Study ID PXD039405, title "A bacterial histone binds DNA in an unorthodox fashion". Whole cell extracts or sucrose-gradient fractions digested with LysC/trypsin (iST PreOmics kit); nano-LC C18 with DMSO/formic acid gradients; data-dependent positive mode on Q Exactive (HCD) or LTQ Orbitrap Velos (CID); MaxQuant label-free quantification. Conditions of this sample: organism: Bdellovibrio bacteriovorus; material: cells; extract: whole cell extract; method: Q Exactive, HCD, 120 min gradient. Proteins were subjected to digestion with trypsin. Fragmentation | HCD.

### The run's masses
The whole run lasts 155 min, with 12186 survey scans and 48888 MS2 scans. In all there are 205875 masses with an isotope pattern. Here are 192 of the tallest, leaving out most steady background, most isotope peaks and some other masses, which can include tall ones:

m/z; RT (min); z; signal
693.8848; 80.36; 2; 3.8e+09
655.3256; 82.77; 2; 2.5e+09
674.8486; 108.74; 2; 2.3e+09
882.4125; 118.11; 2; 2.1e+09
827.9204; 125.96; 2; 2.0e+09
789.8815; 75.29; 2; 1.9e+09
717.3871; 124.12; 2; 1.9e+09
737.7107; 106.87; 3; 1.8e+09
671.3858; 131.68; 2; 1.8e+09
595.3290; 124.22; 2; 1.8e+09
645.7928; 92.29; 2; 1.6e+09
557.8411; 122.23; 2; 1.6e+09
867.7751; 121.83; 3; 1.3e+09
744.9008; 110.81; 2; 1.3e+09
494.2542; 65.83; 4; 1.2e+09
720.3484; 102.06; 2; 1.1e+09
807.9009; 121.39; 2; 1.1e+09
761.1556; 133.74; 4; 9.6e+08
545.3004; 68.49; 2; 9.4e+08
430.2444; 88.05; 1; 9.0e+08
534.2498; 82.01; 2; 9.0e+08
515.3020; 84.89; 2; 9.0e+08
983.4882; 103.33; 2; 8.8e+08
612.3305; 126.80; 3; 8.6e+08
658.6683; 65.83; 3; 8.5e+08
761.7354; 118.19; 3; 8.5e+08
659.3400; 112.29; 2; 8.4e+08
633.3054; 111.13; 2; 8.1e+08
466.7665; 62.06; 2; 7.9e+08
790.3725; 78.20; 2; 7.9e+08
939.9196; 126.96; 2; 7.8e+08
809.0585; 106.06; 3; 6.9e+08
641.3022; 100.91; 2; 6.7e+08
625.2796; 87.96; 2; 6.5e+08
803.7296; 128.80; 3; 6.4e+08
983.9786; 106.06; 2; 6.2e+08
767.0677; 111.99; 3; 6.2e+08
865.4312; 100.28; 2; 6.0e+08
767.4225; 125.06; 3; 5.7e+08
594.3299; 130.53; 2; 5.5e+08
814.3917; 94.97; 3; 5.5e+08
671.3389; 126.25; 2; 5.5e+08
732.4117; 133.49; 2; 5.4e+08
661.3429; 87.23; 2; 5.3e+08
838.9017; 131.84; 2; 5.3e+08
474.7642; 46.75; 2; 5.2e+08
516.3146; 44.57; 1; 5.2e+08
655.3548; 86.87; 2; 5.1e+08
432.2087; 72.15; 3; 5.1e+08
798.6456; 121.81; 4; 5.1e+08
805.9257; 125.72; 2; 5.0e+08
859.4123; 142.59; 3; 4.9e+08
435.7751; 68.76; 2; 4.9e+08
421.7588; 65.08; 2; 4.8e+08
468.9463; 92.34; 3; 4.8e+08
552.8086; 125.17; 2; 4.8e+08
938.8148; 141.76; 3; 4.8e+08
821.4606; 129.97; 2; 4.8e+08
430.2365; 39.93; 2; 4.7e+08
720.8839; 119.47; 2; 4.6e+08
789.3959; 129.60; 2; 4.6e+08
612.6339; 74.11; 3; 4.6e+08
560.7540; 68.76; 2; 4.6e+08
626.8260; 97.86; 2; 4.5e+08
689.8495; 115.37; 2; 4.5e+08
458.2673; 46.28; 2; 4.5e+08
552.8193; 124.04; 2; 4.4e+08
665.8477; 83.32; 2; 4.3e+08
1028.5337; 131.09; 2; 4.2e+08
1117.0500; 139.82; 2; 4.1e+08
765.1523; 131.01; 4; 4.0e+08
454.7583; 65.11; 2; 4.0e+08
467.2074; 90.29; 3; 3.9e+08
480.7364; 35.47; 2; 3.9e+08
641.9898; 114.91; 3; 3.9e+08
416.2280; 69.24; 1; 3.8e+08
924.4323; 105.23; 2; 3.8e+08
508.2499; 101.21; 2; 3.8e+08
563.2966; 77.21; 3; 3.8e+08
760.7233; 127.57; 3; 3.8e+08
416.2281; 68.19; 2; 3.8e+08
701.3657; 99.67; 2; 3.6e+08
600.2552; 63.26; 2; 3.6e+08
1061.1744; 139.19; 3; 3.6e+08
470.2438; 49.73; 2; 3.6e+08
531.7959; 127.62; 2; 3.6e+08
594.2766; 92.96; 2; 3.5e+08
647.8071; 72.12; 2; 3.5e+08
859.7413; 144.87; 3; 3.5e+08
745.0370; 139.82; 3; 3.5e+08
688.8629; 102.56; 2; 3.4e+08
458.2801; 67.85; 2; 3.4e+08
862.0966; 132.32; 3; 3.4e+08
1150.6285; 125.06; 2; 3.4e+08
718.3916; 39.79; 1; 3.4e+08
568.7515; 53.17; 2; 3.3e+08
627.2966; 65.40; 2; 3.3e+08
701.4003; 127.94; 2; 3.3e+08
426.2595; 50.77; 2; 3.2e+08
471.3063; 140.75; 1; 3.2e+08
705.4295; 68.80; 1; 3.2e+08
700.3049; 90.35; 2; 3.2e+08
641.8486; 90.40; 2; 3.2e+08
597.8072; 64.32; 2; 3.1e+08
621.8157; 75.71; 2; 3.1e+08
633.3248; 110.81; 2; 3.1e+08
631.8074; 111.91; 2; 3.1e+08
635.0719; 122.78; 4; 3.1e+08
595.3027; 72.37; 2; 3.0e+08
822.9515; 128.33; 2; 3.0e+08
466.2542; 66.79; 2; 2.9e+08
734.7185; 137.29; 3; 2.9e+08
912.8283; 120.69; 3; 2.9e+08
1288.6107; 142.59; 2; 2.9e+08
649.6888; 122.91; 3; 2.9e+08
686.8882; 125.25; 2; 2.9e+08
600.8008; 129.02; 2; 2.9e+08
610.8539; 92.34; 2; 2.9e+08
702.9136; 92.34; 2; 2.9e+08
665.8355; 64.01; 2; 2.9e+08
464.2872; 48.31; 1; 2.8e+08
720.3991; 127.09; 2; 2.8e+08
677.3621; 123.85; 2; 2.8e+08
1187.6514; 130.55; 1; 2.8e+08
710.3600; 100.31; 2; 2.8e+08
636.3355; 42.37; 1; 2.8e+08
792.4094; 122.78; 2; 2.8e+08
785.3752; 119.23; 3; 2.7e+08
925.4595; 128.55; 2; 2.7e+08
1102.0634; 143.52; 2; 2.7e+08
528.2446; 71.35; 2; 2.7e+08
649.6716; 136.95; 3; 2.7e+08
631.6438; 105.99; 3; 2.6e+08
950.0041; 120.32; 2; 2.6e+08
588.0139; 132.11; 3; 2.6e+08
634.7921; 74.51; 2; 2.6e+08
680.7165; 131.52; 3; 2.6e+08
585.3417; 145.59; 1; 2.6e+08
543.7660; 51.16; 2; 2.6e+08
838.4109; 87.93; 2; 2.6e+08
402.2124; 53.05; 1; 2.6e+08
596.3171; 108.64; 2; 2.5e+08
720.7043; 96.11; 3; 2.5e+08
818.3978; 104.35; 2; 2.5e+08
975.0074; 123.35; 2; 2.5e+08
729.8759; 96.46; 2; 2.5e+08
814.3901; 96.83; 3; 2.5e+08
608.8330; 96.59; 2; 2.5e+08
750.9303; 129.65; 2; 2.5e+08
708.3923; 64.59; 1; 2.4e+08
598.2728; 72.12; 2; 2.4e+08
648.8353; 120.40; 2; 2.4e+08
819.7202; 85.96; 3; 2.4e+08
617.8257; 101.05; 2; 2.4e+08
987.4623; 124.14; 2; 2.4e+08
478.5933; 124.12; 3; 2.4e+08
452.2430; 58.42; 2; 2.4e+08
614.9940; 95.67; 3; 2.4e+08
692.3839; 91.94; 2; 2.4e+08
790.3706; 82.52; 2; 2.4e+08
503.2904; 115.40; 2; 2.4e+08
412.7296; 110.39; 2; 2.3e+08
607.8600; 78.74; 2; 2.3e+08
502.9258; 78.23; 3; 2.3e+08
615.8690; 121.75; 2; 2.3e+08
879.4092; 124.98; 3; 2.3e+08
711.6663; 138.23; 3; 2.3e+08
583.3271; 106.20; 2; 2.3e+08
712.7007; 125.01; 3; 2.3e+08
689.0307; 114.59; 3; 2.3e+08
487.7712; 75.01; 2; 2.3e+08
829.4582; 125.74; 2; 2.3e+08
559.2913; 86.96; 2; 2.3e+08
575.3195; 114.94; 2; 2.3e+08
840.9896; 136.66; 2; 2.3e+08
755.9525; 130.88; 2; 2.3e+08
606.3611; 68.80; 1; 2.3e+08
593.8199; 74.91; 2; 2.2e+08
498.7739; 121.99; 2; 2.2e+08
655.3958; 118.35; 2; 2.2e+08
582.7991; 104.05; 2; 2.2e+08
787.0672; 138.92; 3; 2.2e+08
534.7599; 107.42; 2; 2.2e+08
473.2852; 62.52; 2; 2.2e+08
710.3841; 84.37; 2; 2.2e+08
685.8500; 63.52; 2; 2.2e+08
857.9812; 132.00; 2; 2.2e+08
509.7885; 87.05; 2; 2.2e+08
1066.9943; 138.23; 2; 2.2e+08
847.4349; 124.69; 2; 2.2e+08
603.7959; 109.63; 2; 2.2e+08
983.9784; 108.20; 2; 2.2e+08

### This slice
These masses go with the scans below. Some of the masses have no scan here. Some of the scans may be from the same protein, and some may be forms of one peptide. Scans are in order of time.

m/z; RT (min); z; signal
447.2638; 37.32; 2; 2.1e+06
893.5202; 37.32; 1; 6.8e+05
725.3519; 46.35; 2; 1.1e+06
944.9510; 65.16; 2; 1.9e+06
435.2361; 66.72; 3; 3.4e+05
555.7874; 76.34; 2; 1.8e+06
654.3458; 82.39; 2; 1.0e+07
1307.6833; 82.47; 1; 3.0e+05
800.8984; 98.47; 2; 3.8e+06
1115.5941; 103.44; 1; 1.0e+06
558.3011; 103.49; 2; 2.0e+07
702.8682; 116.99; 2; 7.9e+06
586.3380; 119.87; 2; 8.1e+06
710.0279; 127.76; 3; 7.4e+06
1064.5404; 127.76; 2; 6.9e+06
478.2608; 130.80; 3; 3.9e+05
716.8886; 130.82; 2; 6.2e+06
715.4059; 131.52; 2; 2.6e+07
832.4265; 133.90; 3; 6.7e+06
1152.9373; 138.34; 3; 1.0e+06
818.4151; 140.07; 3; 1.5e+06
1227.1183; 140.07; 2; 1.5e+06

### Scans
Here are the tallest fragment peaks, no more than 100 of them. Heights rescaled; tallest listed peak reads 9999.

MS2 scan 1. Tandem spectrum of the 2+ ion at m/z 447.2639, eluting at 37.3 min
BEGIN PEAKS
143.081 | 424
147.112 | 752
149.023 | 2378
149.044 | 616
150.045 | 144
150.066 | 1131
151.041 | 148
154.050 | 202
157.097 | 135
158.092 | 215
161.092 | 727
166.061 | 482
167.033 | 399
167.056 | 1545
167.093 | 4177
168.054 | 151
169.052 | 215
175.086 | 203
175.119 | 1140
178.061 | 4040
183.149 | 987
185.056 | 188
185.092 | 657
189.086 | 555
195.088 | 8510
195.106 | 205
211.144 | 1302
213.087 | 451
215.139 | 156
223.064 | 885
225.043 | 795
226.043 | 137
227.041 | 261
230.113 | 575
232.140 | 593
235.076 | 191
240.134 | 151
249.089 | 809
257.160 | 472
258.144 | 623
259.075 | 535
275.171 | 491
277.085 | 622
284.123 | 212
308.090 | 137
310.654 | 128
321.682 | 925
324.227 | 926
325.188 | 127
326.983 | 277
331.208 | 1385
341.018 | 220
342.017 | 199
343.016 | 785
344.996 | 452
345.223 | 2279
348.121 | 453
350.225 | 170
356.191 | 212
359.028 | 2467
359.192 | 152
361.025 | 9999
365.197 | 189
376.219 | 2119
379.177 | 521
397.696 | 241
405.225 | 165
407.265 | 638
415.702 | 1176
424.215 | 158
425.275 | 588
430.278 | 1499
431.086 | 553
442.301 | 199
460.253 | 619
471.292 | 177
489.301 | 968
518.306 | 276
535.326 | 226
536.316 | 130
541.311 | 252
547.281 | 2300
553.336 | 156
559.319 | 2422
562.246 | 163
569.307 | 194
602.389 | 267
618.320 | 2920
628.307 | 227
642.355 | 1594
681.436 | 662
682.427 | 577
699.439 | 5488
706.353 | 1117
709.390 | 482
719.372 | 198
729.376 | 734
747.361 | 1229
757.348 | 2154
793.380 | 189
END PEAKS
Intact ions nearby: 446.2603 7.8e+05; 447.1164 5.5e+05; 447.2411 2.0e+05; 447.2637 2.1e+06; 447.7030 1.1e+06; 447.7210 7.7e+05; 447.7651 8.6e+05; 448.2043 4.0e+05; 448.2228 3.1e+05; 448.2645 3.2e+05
Ion assignments:
- 147.112: y1
- 167.093: a2
- 195.088: b2
- 257.160: y2-H2O
- 258.144: y2-NH3
- 275.171: y2
- 324.227: int(PLL)
- 350.225: y6++
- 359.192: y3-NH3
- 376.219: y3
- 405.225: b4
- 425.275: int(PLLT)
- 471.292: y4-H2O
- 489.301: y4
- 518.306: b5
- 553.336: int(PLLTQ)
- 602.389: y5
- 681.436: y6-H2O
- 699.439: y6
Leading candidate: GHPLLTQK (99%)
Apparently also in the isolation window: M[+15.9949]EASDLGR [z=2] - y1 175.119, y2 232.140, b2 277.085, y3 345.223, b3 348.121, y4 460.253, y5 547.281, y6 618.320, y7 747.361

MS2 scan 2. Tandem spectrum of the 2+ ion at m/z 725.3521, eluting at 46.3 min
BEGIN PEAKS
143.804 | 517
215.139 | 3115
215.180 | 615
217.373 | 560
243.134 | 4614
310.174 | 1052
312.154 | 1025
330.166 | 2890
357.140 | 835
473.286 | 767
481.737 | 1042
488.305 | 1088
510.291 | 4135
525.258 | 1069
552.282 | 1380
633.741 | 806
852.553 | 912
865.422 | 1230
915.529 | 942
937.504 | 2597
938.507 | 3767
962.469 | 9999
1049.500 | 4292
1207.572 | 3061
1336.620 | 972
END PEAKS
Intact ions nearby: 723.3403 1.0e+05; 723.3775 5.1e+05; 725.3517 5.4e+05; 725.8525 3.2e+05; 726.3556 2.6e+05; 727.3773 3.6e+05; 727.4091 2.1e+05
Ion assignments:
- 215.139: a2
- 243.134: b2
- 310.174: y2
- 312.154: b3-H2O
- 330.166: b3
- 481.737: y8++
- 525.258: y9++
- 552.282: y4
- 865.422: y7
- 962.469: y8
- 1049.500: y9
- 1207.572: y11
- 1336.620: y12
Leading candidate: IESASPNQANQYK (99%)

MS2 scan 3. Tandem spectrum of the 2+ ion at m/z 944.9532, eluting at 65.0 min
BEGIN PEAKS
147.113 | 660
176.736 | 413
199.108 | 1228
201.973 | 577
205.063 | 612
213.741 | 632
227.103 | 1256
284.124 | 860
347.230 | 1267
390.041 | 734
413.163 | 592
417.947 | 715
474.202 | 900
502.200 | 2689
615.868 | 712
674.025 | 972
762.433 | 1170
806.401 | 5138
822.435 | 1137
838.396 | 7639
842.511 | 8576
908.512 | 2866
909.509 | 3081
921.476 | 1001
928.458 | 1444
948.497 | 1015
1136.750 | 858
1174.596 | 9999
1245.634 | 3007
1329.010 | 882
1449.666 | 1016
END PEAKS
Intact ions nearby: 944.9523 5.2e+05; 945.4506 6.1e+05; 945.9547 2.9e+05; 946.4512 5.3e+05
Ion assignments:
- 147.113: y1
- 199.108: int(PE-CO)
- 205.063: int(GM[+15.9949])
- 227.103: int(PE)
- 284.124: int(PEG)
- 347.230: y3
- 502.200: int(PEGM[+15.9949]A)
- 762.433: y7
- 806.401: y16-CH4SO++
- 838.396: y16++
- 948.497: y9
- 1174.596: y11
- 1245.634: y12
Leading candidate: GGVPEGM[+15.9949]APEGESTQVTVK (90%)

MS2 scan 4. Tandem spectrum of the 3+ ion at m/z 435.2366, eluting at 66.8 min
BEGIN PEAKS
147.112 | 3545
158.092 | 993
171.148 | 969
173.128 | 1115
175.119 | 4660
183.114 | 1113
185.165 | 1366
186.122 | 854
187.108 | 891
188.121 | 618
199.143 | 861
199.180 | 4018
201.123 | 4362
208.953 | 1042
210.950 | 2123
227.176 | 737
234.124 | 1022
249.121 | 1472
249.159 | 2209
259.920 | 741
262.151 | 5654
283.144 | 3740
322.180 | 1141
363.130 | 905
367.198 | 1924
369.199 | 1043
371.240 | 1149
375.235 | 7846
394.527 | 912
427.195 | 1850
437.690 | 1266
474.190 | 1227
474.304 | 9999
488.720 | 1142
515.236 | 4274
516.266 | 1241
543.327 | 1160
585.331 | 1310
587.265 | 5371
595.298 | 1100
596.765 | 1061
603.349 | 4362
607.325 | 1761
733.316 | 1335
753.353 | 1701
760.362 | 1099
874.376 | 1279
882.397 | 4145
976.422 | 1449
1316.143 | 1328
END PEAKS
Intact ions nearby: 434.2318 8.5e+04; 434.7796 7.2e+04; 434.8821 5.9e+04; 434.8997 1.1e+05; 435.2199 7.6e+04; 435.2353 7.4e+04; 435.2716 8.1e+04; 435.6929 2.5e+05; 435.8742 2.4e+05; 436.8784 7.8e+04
Ion assignments:
- 158.092: y1-NH3
- 175.119: y1
- 188.121: y3++
- 262.151: y2
- 375.235: y3
- 474.304: y4
- 585.331: y5-H2O
- 587.265: b5
- 603.349: y5
Leading candidate: IKDDDIEVISR selected as M+1 (99%)

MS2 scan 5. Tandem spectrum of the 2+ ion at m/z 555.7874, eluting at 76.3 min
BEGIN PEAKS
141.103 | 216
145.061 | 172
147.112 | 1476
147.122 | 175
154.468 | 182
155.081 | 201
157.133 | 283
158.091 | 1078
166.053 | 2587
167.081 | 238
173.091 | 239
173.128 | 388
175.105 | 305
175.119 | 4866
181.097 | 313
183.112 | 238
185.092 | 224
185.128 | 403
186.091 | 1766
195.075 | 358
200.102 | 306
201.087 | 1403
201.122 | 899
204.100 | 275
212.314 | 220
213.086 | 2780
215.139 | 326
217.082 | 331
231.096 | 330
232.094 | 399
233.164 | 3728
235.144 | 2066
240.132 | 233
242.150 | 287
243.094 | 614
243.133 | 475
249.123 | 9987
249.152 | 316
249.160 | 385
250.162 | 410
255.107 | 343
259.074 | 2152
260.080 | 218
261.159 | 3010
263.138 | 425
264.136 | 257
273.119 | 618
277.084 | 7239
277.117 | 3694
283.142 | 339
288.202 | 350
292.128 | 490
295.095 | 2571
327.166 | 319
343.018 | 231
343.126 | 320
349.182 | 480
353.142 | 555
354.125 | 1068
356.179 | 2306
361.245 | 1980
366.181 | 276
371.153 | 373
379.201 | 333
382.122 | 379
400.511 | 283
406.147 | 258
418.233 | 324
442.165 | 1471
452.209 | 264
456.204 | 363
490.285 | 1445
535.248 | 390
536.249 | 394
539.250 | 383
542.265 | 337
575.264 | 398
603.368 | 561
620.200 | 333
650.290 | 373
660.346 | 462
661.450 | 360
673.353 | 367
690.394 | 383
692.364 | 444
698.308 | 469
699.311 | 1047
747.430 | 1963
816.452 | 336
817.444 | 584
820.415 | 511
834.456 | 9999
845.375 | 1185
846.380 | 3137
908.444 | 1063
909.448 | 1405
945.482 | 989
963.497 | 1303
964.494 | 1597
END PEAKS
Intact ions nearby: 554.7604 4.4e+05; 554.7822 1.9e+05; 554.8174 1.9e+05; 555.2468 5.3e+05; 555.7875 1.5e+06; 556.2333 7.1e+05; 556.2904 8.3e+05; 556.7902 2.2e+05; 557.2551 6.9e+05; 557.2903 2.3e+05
Ion assignments:
- 147.112: y1
- 249.123: a2
- 277.117: b2
- 361.245: y3
- 490.285: y4
- 603.368: y5
- 690.394: y6
- 747.430: y7
- 816.452: y8-H2O
- 834.456: y8
- 945.482: y9-H2O
- 963.497: y9
Leading candidate: FESGSLETLK (99%)

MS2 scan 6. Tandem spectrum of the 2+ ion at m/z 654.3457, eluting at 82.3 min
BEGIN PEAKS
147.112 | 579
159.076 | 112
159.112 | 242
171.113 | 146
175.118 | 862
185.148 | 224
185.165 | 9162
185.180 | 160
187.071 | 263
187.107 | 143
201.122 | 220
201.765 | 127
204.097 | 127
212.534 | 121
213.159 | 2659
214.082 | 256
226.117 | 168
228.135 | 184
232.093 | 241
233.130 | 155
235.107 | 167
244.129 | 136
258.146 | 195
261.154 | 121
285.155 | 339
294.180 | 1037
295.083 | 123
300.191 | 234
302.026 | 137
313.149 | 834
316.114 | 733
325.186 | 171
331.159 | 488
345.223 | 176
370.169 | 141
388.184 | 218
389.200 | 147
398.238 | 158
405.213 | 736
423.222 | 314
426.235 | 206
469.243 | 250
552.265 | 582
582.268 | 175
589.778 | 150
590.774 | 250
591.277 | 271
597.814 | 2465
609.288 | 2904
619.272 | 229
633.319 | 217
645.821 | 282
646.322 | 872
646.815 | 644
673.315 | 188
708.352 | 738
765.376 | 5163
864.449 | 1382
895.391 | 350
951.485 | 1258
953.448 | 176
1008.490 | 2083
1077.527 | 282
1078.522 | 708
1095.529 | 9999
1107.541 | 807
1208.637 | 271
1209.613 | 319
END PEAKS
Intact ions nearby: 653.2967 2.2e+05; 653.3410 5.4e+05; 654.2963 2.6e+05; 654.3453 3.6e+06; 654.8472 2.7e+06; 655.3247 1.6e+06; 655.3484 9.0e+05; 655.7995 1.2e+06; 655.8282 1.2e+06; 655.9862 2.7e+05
Ion assignments:
- 147.112: y1
- 159.076: int(GE-CO)
- 159.112: int(SV-CO)
- 185.165: a2
- 187.071: int(GE)
- 187.107: int(SV)
- 201.122: int(IS)
- 213.159: b2
- 214.082: int(SGS-H2O)
- 226.117: int(GSV-H2O)
- 232.093: int(SGS)
- 244.129: int(GSV)
- 258.146: int(ISG)
- 294.180: y2
- 300.191: b3
- 316.114: int(GEE)
- 331.159: int(SGSV)
- 405.213: y3-H2O
- 423.222: y3
- 426.235: b5-H2O
- 552.265: y4
- 591.277: y5-H2O
- 609.288: y5
- 645.821: parent-NH3++
- 708.352: y6
- 765.376: y7
- 864.449: y8
- 951.485: y9
- 1008.490: y10
- 1077.527: y11-H2O
- 1095.529: y11
Leading candidate: VISGSVGVGEEFK (99%)

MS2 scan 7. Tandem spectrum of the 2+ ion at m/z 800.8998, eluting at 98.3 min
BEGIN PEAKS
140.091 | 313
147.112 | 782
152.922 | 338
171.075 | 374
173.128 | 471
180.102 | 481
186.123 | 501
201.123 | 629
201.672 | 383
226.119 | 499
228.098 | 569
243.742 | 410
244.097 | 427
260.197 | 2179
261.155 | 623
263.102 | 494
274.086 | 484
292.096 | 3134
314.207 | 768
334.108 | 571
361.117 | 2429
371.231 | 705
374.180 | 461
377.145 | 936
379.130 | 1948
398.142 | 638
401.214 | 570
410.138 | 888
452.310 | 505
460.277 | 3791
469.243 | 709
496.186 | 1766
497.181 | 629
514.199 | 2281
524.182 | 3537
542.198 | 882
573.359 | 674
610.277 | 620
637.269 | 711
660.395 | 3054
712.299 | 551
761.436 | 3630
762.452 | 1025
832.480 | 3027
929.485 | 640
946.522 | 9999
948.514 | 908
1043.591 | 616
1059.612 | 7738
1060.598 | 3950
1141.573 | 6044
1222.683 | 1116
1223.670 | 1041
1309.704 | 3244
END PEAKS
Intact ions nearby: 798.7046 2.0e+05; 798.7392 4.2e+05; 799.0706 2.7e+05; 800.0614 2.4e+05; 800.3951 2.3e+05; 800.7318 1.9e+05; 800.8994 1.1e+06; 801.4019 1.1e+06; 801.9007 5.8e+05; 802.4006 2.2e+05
Ion assignments:
- 147.112: y1
- 173.128: int(SI-CO)
- 201.123: int(SI)
- 228.098: b3-CH4SO
- 260.197: y2
- 274.086: b3-H2O
- 292.096: b3
- 361.117: b4-H2O
- 371.231: y3-H2O
- 379.130: b4
- 398.142: int(M[+15.9949]SY)
- 460.277: y4
- 514.199: a5
- 524.182: b5-H2O
- 542.198: b5
- 573.359: y5
- 637.269: b6-H2O
- 660.395: y6
- 761.436: y7
- 832.480: y8
- 929.485: y9-NH3
- 946.522: y9
- 1059.612: y10
- 1222.683: y11
- 1309.704: y12
Leading candidate: SGM[+15.9949]SYINATSIAEIK (99%)

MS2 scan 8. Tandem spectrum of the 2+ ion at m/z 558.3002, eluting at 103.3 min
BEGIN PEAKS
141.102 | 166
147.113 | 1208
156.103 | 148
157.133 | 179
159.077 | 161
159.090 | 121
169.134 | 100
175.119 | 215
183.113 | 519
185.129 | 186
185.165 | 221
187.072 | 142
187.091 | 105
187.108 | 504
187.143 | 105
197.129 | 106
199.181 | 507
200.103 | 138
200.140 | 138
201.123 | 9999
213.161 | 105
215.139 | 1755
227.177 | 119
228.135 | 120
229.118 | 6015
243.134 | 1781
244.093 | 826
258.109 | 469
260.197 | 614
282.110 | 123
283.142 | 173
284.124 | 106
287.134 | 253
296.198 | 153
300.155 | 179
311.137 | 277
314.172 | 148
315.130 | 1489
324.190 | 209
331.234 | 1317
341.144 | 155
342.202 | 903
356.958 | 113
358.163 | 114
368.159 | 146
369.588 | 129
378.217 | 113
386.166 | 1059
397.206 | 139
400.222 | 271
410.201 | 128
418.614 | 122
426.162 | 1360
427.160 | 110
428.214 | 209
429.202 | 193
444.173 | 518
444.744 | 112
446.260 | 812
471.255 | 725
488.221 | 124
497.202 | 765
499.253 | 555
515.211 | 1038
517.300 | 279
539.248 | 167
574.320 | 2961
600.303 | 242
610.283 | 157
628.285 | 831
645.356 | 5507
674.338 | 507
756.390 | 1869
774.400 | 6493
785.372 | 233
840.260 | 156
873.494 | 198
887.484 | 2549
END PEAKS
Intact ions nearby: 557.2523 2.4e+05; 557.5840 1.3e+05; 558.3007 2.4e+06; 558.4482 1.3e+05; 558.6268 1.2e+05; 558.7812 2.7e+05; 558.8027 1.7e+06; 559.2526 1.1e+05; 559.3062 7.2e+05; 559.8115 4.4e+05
Ion assignments:
- 147.113: y1
- 157.133: int(AI-CO)
- 159.077: int(AD-CO)
- 185.129: int(AI)
- 187.072: int(AD)
- 199.181: int(LI-CO)
- 200.103: int(AGA)
- 201.123: a2
- 215.139: int(IE-CO)
- 227.177: int(LI)
- 229.118: b2
- 243.134: int(IE)
- 244.093: int(GAD)
- 258.109: int(EAG)
- 260.197: y2
- 300.155: int(DAI)
- 314.172: int(IEA)
- 315.130: int(AGAD)
- 324.190: b3-H2O
- 331.234: y3
- 342.202: b3
- 446.260: y4
- 517.300: y5
- 574.320: y6
- 645.356: y7
- 756.390: y8-H2O
- 774.400: y8
- 785.372: b8
- 887.484: y9
Leading candidate: DLIEAGADAIK (99%)

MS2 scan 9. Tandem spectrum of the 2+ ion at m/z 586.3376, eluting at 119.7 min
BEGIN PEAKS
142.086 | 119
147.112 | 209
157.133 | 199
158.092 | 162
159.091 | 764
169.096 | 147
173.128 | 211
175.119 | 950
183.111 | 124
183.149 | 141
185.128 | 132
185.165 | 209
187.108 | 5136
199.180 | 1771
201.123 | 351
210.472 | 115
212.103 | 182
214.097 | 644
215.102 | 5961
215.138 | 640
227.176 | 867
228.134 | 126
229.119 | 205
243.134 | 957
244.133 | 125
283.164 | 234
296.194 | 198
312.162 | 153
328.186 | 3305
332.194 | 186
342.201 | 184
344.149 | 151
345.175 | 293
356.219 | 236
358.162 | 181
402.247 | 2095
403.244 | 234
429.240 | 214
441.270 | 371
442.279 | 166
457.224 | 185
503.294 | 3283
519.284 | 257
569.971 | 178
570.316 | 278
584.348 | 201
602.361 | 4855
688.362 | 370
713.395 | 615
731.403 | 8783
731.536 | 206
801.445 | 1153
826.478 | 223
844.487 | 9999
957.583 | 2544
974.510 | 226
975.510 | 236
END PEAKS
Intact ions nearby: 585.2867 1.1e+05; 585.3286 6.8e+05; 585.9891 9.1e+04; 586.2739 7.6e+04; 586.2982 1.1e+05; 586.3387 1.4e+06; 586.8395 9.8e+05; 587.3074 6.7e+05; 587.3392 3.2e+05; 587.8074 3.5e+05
Ion assignments:
- 158.092: y1-NH3
- 173.128: int(VT-CO)
- 175.119: y1
- 183.111: int(VT-H2O)
- 187.108: a2
- 199.180: int(IL-CO)
- 201.123: int(VT)
- 215.102: b2
- 215.138: int(LE-CO)
- 227.176: int(IL)
- 228.134: int(GGI)
- 229.119: int(EV)
- 243.134: int(LE)
- 328.186: b3
- 342.201: int(LEV)
- 356.219: int(ILE)
- 402.247: y4
- 441.270: b4
- 503.294: y5
- 570.316: b5
- 584.348: y6-H2O
- 602.361: y6
- 713.395: y7-H2O
- 731.403: y7
- 826.478: y8-H2O
- 844.487: y8
Leading candidate: DVILEVTGGIR (99%)

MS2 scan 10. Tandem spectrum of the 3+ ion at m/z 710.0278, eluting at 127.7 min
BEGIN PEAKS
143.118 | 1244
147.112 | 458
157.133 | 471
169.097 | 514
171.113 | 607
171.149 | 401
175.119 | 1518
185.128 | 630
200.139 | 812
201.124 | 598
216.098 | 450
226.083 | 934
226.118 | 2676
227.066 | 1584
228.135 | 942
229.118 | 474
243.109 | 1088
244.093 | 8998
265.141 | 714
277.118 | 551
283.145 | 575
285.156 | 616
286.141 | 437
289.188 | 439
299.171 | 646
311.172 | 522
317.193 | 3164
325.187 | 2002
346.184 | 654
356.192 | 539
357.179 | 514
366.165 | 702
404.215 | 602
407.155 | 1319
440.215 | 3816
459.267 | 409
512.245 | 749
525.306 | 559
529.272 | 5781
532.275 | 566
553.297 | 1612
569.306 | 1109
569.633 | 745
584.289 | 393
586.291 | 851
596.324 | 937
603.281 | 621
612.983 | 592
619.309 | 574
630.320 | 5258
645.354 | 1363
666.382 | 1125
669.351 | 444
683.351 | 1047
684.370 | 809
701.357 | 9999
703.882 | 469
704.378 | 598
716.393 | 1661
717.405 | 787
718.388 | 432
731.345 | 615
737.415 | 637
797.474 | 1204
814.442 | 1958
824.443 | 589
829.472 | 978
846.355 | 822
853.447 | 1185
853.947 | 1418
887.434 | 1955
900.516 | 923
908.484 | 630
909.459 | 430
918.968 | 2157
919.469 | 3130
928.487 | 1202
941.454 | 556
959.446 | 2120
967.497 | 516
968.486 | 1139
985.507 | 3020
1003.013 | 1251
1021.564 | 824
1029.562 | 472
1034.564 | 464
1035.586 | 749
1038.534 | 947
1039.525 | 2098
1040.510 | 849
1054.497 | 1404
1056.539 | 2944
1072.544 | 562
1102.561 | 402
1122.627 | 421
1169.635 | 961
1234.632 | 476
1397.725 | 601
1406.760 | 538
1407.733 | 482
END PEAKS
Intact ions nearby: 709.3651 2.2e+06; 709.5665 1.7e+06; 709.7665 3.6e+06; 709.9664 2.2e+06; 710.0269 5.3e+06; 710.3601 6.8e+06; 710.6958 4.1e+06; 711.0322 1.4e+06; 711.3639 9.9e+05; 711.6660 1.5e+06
Ion assignments:
- 157.133: int(IA-CO)
- 175.119: y1
- 185.128: int(IA)
- 200.139: int(QV-CO)
- 201.124: int(DL-CO)
- 216.098: a2
- 226.083: b2-H2O
- 226.118: int(PQ)
- 227.066: b2-NH3
- 228.135: int(QV)
- 229.118: int(DL)
- 243.109: int(AGN)
- 244.093: b2
- 265.141: y5++
- 285.156: int(GNL)
- 299.171: int(NLA)
- 317.193: y3
- 325.187: int(PQV)
- 356.192: int(IAGN)
- 407.155: b3
- 440.215: int(PQVD)
- 512.245: y5-NH3
- 529.272: y5
- 553.297: int(PQVDL)
- 630.320: y6
- 666.382: int(PQVDLI)
- 683.351: y7-H2O
- 701.357: y7
- 731.345: b6
- 814.442: y8
- 846.355: b7
- 928.487: y9
- 959.446: b8
- 967.497: y10-H2O
- 968.486: y10-NH3
- 985.507: y10
- 1038.534: y11-H2O
- 1039.525: y11-NH3
- 1056.539: y11
- 1169.635: y12
- 1397.725: y14
Leading candidate: DQYPQVDLIAGNLATPDAAR (99%)

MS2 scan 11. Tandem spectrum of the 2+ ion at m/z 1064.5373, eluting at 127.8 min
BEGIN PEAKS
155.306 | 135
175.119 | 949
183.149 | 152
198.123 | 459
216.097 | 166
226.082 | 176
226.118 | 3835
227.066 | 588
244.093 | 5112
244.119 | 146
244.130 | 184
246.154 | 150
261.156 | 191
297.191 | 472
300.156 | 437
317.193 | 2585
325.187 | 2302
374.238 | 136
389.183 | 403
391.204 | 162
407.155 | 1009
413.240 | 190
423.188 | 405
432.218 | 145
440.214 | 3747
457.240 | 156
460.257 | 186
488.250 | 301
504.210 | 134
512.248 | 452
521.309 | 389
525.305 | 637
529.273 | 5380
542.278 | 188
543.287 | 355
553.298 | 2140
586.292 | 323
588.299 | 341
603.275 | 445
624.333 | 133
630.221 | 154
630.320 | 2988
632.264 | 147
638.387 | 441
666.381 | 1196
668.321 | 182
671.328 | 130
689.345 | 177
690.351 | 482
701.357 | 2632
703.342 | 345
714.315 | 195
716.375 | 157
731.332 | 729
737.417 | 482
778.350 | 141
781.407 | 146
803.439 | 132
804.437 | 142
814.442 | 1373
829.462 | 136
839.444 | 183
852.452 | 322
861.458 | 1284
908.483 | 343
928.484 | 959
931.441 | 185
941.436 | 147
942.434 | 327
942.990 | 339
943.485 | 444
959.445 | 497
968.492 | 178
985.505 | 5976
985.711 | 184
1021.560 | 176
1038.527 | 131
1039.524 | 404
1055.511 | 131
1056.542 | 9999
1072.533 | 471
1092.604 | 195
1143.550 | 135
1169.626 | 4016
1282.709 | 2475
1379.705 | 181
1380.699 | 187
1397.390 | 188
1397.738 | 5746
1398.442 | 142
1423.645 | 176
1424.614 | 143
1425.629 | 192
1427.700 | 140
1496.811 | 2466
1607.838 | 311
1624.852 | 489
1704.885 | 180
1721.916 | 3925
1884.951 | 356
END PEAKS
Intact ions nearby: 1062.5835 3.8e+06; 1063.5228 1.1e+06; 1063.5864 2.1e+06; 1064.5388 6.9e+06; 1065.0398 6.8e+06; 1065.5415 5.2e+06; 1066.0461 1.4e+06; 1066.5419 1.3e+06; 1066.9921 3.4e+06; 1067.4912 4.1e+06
The same neutral mass as scan 10, at another charge and at about the same time. Recurring here: that scan's y6, y7, y8, y9, y10, y11, y12 and y14.
Ion assignments:
- 175.119: y1
- 198.123: int(PQ-CO)
- 216.097: a2
- 226.082: b2-H2O
- 226.118: int(PQ)
- 227.066: b2-NH3
- 244.093: b2
- 246.154: y2
- 317.193: y3
- 325.187: int(PQV)
- 389.183: int(QYP)
- 407.155: b3
- 413.240: int(DLIA)
- 432.218: y4
- 440.214: int(PQVD)
- 488.250: int(YPQV)
- 504.210: b4
- 512.248: y5-NH3
- 529.273: y5
- 553.298: int(PQVDL)
- 630.320: y6
- 632.264: b5
- 666.381: int(PQVDLI)
- 701.357: y7
- 703.342: a6
- 714.315: b6-NH3
- 731.332: b6
- 814.442: y8
- 852.452: y17-H2O++
- 861.458: y17++
- 928.484: y9
- 941.436: b8-H2O
- 942.434: b8-NH3
- 942.990: y18++
- 943.485: y18++ iso1
- 959.445: b8
- 968.492: y10-NH3
- 985.505: y10
- 1038.527: y11-H2O
- 1039.524: y11-NH3
- 1056.542: y11
- 1072.533: b9
- 1143.550: b10
- 1169.626: y12
- 1282.709: y13
- 1379.705: y14-H2O
- 1380.699: y14-NH3
- 1397.738: y14
- 1427.700: b13
- 1496.811: y15
- 1607.838: y16-NH3
- 1624.852: y16
- 1704.885: y17-NH3
- 1721.916: y17
- 1884.951: y18
Leading candidate: DQYPQVDLIAGNLATPDAAR (99%)

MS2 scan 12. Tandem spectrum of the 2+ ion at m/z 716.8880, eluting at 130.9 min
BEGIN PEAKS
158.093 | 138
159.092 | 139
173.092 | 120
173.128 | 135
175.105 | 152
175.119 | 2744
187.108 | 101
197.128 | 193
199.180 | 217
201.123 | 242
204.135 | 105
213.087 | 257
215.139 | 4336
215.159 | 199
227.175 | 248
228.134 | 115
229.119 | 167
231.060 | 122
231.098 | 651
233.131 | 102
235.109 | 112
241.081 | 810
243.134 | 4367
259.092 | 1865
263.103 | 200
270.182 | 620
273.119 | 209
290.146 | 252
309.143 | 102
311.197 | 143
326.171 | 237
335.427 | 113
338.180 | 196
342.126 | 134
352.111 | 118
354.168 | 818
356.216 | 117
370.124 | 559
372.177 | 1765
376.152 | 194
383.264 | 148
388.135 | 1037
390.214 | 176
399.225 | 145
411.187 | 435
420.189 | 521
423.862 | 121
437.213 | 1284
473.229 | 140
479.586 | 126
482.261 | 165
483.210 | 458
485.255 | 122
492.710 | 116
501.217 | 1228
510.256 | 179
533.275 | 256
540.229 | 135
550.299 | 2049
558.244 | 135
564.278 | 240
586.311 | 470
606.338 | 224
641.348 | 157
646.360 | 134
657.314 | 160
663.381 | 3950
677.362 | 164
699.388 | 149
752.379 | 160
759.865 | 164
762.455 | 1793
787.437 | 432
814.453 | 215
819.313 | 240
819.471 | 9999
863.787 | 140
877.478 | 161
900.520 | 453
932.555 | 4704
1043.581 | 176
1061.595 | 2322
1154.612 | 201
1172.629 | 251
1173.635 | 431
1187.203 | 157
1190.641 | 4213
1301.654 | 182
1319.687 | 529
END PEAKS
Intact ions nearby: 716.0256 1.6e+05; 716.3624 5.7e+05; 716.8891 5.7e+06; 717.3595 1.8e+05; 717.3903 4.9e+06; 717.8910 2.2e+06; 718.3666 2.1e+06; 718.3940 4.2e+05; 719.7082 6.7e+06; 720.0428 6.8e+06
Ion assignments:
- 158.093: y1-NH3
- 175.119: y1
- 199.180: int(IL-CO)
- 215.139: a2
- 227.175: int(IL)
- 231.098: int(EE-CO)
- 235.109: int(FD-CO)
- 241.081: int(EE-H2O)
- 243.134: b2
- 259.092: int(EE)
- 263.103: int(FD)
- 270.182: int(LGV)
- 273.119: y2-NH3
- 290.146: y2
- 354.168: b3-H2O
- 370.124: int(EEE-H2O)
- 372.177: b3
- 383.264: int(LGVI)
- 388.135: int(EEE)
- 399.225: int(ELGV)
- 420.189: y3-NH3
- 437.213: y3
- 483.210: b4-H2O
- 501.217: b4
- 533.275: y4-NH3
- 550.299: y4
- 646.360: y5-NH3
- 663.381: y5
- 752.379: b7-H2O
- 762.455: y6
- 819.471: y7
- 932.555: y8
- 1043.581: y9-H2O
- 1061.595: y9
- 1172.629: y10-H2O
- 1190.641: y10
- 1319.687: y11
Leading candidate: LEEELGVILFDR (99%)

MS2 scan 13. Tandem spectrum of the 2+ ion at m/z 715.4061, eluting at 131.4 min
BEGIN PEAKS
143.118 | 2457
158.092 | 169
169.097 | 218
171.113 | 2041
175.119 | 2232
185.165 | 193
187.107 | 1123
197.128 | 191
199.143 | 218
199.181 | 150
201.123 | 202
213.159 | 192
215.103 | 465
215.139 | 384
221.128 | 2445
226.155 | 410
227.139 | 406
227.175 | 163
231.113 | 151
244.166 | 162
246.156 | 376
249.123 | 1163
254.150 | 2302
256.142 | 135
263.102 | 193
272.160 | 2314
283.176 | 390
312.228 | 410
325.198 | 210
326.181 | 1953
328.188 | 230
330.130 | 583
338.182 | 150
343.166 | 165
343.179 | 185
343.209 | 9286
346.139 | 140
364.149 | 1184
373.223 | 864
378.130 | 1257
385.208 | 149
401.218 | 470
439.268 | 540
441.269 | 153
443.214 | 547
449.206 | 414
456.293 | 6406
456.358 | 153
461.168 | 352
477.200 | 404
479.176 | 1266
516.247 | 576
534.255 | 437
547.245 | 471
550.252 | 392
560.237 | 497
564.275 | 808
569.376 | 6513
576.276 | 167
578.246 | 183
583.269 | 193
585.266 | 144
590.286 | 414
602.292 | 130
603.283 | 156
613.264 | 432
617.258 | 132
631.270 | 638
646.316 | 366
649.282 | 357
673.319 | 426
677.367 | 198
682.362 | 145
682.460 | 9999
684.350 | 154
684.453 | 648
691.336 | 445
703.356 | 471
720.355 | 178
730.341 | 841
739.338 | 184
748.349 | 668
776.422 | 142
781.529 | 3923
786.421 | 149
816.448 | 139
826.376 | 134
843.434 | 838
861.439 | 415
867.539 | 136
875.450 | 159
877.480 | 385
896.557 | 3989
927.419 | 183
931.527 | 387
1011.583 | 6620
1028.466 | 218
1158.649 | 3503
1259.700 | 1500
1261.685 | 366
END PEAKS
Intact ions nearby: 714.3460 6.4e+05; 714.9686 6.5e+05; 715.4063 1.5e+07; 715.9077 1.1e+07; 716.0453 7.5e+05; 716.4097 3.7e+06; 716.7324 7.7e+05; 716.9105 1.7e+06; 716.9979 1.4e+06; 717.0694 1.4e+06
Ion assignments:
- 143.118: a2
- 158.092: y1-NH3
- 169.097: int(PA)
- 171.113: b2
- 175.119: y1
- 185.165: int(VL-CO)
- 187.107: int(DV-CO)
- 197.128: int(LT-H2O)
- 199.181: int(LI-CO)
- 213.159: int(VL)
- 215.103: int(DV)
- 215.139: int(LT)
- 221.128: int(TF-CO)
- 227.175: int(LI)
- 231.113: int(TF-H2O)
- 244.166: a3
- 246.156: y2
- 249.123: int(TF)
- 254.150: b3-H2O
- 263.102: int(FD)
- 272.160: b3
- 325.198: y3-H2O
- 326.181: y3-NH3
- 328.188: int(DVL)
- 330.130: int(DDV)
- 343.209: y3
- 346.139: int(TFD-H2O)
- 364.149: int(TFD)
- 378.130: int(FDD)
- 401.218: b4-H2O
- 439.268: y4-NH3
- 441.269: int(DVLI)
- 443.214: int(DDVL)
- 456.293: y4
- 477.200: int(FDDV)
- 479.176: int(TFDD)
- 516.247: b5-H2O
- 534.255: b5
- 569.376: y5
- 631.270: b6-H2O
- 649.282: b6
- 682.460: y6
- 720.355: a7
- 730.341: b7-H2O
- 748.349: b7
- 781.529: y7
- 861.439: b8
- 896.557: y8
- 1011.583: y9
- 1158.649: y10
- 1259.700: y11
Leading candidate: GLTFDDVLIIPAR (99%)
Apparently also in the isolation window: VVLVPVPWEVTTSYGEGASR [z=3] - b2 199.143, b3 312.228, y6 576.276, y7 739.338, y9 927.419, y10 1028.466

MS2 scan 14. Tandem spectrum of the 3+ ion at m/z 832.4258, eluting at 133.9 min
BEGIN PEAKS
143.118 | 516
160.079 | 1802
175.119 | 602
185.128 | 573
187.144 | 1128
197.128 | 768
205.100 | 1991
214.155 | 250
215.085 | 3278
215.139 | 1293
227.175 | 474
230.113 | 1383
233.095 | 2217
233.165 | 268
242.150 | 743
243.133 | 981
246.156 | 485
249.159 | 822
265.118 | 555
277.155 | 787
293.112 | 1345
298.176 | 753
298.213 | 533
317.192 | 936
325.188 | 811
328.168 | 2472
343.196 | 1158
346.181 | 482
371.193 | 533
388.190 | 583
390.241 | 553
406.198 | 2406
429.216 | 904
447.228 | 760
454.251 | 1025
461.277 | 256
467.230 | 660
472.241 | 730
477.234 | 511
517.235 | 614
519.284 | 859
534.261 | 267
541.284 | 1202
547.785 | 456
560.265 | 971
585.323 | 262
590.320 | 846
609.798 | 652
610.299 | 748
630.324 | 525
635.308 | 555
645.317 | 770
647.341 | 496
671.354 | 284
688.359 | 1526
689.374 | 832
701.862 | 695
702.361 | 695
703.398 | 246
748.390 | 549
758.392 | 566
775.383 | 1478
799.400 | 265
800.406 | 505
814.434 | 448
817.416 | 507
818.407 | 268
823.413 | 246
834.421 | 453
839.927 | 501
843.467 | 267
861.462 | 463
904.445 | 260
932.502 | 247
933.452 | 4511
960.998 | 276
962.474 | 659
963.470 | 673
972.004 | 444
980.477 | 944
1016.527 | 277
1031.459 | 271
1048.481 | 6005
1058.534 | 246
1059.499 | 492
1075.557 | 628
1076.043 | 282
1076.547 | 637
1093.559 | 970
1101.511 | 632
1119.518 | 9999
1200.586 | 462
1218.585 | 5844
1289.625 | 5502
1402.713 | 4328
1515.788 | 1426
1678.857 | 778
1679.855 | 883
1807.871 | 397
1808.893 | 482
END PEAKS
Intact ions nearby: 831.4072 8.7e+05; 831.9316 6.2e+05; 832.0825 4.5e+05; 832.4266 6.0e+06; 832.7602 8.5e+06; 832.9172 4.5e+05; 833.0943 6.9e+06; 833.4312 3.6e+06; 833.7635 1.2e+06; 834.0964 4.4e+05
Ion assignments:
- 175.119: y1
- 185.128: int(LA)
- 187.144: int(TL-CO)
- 197.128: int(TL-H2O)
- 205.100: a2
- 214.155: int(QL-CO)
- 215.085: b2-H2O
- 215.139: int(TL)
- 227.175: int(IL)
- 230.113: int(TQ)
- 233.095: b2
- 242.150: int(QL)
- 243.133: int(LE)
- 246.156: y2
- 249.159: int(YI-CO)
- 265.118: int(EY-CO)
- 277.155: int(YI)
- 293.112: int(EY)
- 298.213: int(ILA)
- 317.192: y3
- 325.188: int(LTQ-H2O)
- 328.168: b3-H2O
- 343.196: int(LTQ)
- 346.181: b3
- 371.193: int(QLE)
- 388.190: y7++
- 390.241: int(YIL)
- 406.198: int(LEY)
- 429.216: b4-H2O
- 447.228: b4
- 454.251: y4
- 461.277: int(YILA)
- 467.230: y9++
- 472.241: int(TQLE)
- 519.284: int(LEYI)
- 541.284: y5
- 560.265: y11++
- 609.798: y12++
- 610.299: y12++ iso1
- 645.317: y13++
- 671.354: b6-NH3
- 701.862: y14++
- 702.361: y14++ iso1
- 758.392: y15++
- 775.383: y7
- 799.400: b7-H2O
- 817.416: b7
- 839.927: y16++
- 904.445: y17++
- 933.452: y9
- 960.998: y18++
- 962.474: b8-H2O
- 963.470: b8-H2O iso1
- 980.477: b8
- 1031.459: y10-NH3
- 1048.481: y10
- 1075.557: y20++
- 1076.547: b9-NH3
- 1093.559: b9
- 1101.511: y11-H2O
- 1119.518: y11
- 1200.586: y12-H2O
- 1218.585: y12
- 1289.625: y13
- 1402.713: y14
- 1515.788: y15
- 1678.857: y16
- 1679.855: y16 iso1
Leading candidate: MTLTQLEYILAVADTGSFSHAAR (99%)

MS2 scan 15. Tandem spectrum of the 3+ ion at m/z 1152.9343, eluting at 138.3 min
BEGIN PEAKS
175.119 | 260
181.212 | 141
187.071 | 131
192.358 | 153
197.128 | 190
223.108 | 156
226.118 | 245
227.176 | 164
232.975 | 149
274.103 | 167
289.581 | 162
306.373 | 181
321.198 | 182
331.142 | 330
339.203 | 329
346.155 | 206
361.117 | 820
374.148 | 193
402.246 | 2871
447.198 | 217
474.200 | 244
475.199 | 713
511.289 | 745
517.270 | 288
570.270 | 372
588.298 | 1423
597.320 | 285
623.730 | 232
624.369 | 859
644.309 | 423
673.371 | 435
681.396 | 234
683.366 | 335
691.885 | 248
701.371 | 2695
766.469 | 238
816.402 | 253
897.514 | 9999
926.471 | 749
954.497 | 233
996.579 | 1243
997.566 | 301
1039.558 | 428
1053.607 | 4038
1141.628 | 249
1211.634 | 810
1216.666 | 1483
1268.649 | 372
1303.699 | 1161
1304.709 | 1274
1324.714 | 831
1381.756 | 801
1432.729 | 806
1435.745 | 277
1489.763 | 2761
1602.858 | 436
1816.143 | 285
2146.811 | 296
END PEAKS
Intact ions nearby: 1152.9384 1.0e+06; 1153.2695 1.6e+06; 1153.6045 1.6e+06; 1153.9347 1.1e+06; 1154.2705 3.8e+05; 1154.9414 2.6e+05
Ion assignments:
- 175.119: y1
- 187.071: int(GE)
- 197.128: int(VP)
- 226.118: int(PQ)
- 227.176: b2
- 274.103: int(GES)
- 331.142: int(GLC[+57.0215])
- 339.203: int(PQL)
- 361.117: int(C[+57.0215]AE)
- 374.148: int(GC[+57.0215]GV)
- 402.246: y4
- 474.200: int(LC[+57.0215]AE)
- 511.289: int(PQLTA)
- 517.270: y5
- 624.369: int(PQLTAI)
- 673.371: a7
- 683.366: b7-H2O
- 701.371: b7
- 897.514: y9
- 926.471: b9
- 996.579: y10
- 1039.558: b10
- 1053.607: y11
- 1211.634: b12
- 1216.666: y12
- 1303.699: y13
- 1304.709: y13 iso1
- 1324.714: b13
- 1381.756: b14
- 1432.729: y14
- 1489.763: y15
- 1602.858: y16
Leading candidate: IITGC[+57.0215]GVPQLTAIGLC[+57.0215]AEIGESYGVPVIADGGIR (99%)

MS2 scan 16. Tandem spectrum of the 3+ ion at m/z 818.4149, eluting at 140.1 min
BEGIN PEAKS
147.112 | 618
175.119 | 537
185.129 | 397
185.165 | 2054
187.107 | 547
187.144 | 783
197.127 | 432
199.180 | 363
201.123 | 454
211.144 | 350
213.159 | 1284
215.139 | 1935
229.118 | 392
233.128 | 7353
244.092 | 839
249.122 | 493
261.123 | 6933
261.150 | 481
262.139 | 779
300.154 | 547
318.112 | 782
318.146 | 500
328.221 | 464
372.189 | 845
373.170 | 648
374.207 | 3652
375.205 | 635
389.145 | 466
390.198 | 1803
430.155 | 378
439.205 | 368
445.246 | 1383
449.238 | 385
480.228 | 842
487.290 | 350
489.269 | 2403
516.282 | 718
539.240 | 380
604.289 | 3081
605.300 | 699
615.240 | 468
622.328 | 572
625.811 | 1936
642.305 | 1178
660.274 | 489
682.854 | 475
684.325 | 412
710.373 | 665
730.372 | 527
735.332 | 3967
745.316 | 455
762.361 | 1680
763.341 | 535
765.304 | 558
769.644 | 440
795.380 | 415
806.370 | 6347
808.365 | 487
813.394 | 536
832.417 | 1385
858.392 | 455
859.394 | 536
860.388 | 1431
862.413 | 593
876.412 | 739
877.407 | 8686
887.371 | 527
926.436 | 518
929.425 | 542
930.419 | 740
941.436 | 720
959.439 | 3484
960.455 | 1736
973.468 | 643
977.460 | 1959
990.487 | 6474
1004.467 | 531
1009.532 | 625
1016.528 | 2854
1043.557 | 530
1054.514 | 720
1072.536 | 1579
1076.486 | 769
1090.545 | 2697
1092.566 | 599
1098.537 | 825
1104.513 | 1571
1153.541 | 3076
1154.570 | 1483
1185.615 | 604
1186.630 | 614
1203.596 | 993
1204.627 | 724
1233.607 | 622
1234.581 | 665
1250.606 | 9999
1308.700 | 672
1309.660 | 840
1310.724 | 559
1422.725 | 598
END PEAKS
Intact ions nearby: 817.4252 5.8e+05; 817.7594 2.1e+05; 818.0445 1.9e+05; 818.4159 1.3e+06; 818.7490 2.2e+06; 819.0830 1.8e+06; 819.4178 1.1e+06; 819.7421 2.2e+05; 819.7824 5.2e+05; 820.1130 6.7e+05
Ion assignments:
- 147.112: y1
- 185.129: int(LA)
- 185.165: a2
- 187.144: int(TL-CO)
- 197.127: int(TL-H2O)
- 211.144: int(LP)
- 213.159: b2
- 215.139: int(TL)
- 233.128: int(PY-CO)
- 244.092: int(DQ)
- 249.122: int(FT)
- 261.123: int(PY)
- 262.139: y2
- 318.112: int(AMD)
- 328.221: int(TLL)
- 372.189: y3-H2O
- 373.170: y3-NH3
- 374.207: int(LPY)
- 389.145: int(AAMD)
- 390.198: y3
- 430.155: int(DQGE)
- 439.205: y8++
- 445.246: int(PYLA)
- 449.238: int(SFTL)
- 487.290: int(LLPY)
- 489.269: y4
- 516.282: int(PYLAA)
- 604.289: y5
- 625.811: y11++
- 642.305: b6
- 730.372: y13-NH3++
- 735.332: y6
- 806.370: y7
- 858.392: b8-H2O
- 859.394: b8-NH3
- 860.388: y8-NH3
- 876.412: b8
- 877.407: y8
- 959.439: b9-H2O
- 973.468: y9-NH3
- 977.460: b9
- 990.487: y9
- 1054.514: y19-H2O++
- 1072.536: b10-H2O
- 1090.545: b10
- 1153.541: y10
- 1185.615: b11-H2O
- 1250.606: y11
Leading candidate: LVDQGESFTLLPYLAAMDVQDK (99%)

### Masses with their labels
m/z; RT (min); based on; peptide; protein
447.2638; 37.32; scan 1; GHPLLTQK; oxyR
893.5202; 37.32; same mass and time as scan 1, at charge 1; GHPLLTQK; oxyR
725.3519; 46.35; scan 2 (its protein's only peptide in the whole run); IESASPNQANQYK; Uncharacterized protein (Q6MIX0) (rests on one peptide)
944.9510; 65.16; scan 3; GGVPEGM[+15.9949]APEGESTQVTVK; Guanosine monophosphate reductase (A0A1Z3N8V4)
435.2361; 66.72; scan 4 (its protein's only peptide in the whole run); IKDDDIEVISR selected as M+1; Uncharacterized protein (Q6MIX0) (rests on one peptide)
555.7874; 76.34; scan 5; FESGSLETLK; oxyR
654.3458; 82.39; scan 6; VISGSVGVGEEFK; Guanosine monophosphate reductase (A0A1Z3N8V4)
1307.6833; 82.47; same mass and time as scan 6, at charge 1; VISGSVGVGEEFK; Guanosine monophosphate reductase (A0A1Z3N8V4)
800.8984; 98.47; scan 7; SGM[+15.9949]SYINATSIAEIK; Guanosine monophosphate reductase (A0A1Z3N8V4)
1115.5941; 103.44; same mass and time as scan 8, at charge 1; DLIEAGADAIK; Guanosine monophosphate reductase (A0A1Z3N8V4)
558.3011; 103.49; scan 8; DLIEAGADAIK; Guanosine monophosphate reductase (A0A1Z3N8V4)
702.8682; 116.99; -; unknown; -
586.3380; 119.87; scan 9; DVILEVTGGIR; Guanosine monophosphate reductase (A0A1Z3N8V4)
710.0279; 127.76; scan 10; DQYPQVDLIAGNLATPDAAR; Guanosine monophosphate reductase (A0A1Z3N8V4)
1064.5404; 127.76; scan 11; DQYPQVDLIAGNLATPDAAR; Guanosine monophosphate reductase (A0A1Z3N8V4)
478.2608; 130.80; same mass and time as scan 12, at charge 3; LEEELGVILFDR; oxyR
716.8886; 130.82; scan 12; LEEELGVILFDR; oxyR
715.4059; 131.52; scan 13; GLTFDDVLIIPAR; Guanosine monophosphate reductase (A0A1Z3N8V4)
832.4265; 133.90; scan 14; MTLTQLEYILAVADTGSFSHAAR; oxyR
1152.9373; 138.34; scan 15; IITGC[+57.0215]GVPQLTAIGLC[+57.0215]AEIGESYGVPVIADGGIR; Guanosine monophosphate reductase (A0A1Z3N8V4)
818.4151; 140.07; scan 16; LVDQGESFTLLPYLAAMDVQDK; oxyR
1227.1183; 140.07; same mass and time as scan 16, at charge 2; LVDQGESFTLLPYLAAMDVQDK; oxyR

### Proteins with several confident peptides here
- Scans 1, 5, 12, 14 and 16: 5 peptides of Transcriptional regulator, LysR family (oxyR, Q6MJZ8). These scans cover residues 1-23, 39-50, 172-179, 223-232 and 234-255 of its 318 residues.
- Scans 2 and 4: 2 peptides of Uncharacterized protein (Bd3025, Q6MIX0). These scans cover residues 60-70 and 146-158 of its 390 residues.
- Scans 3, 6, 7, 8, 9, 10, 11, 13 and 15: 8 peptides of Guanosine monophosphate reductase (B9G79_10140, A0A1Z3N8V4). These scans cover residues 13-25, 99-111, 146-176, 189-222, 275-293 and 298-323 of its 346 residues.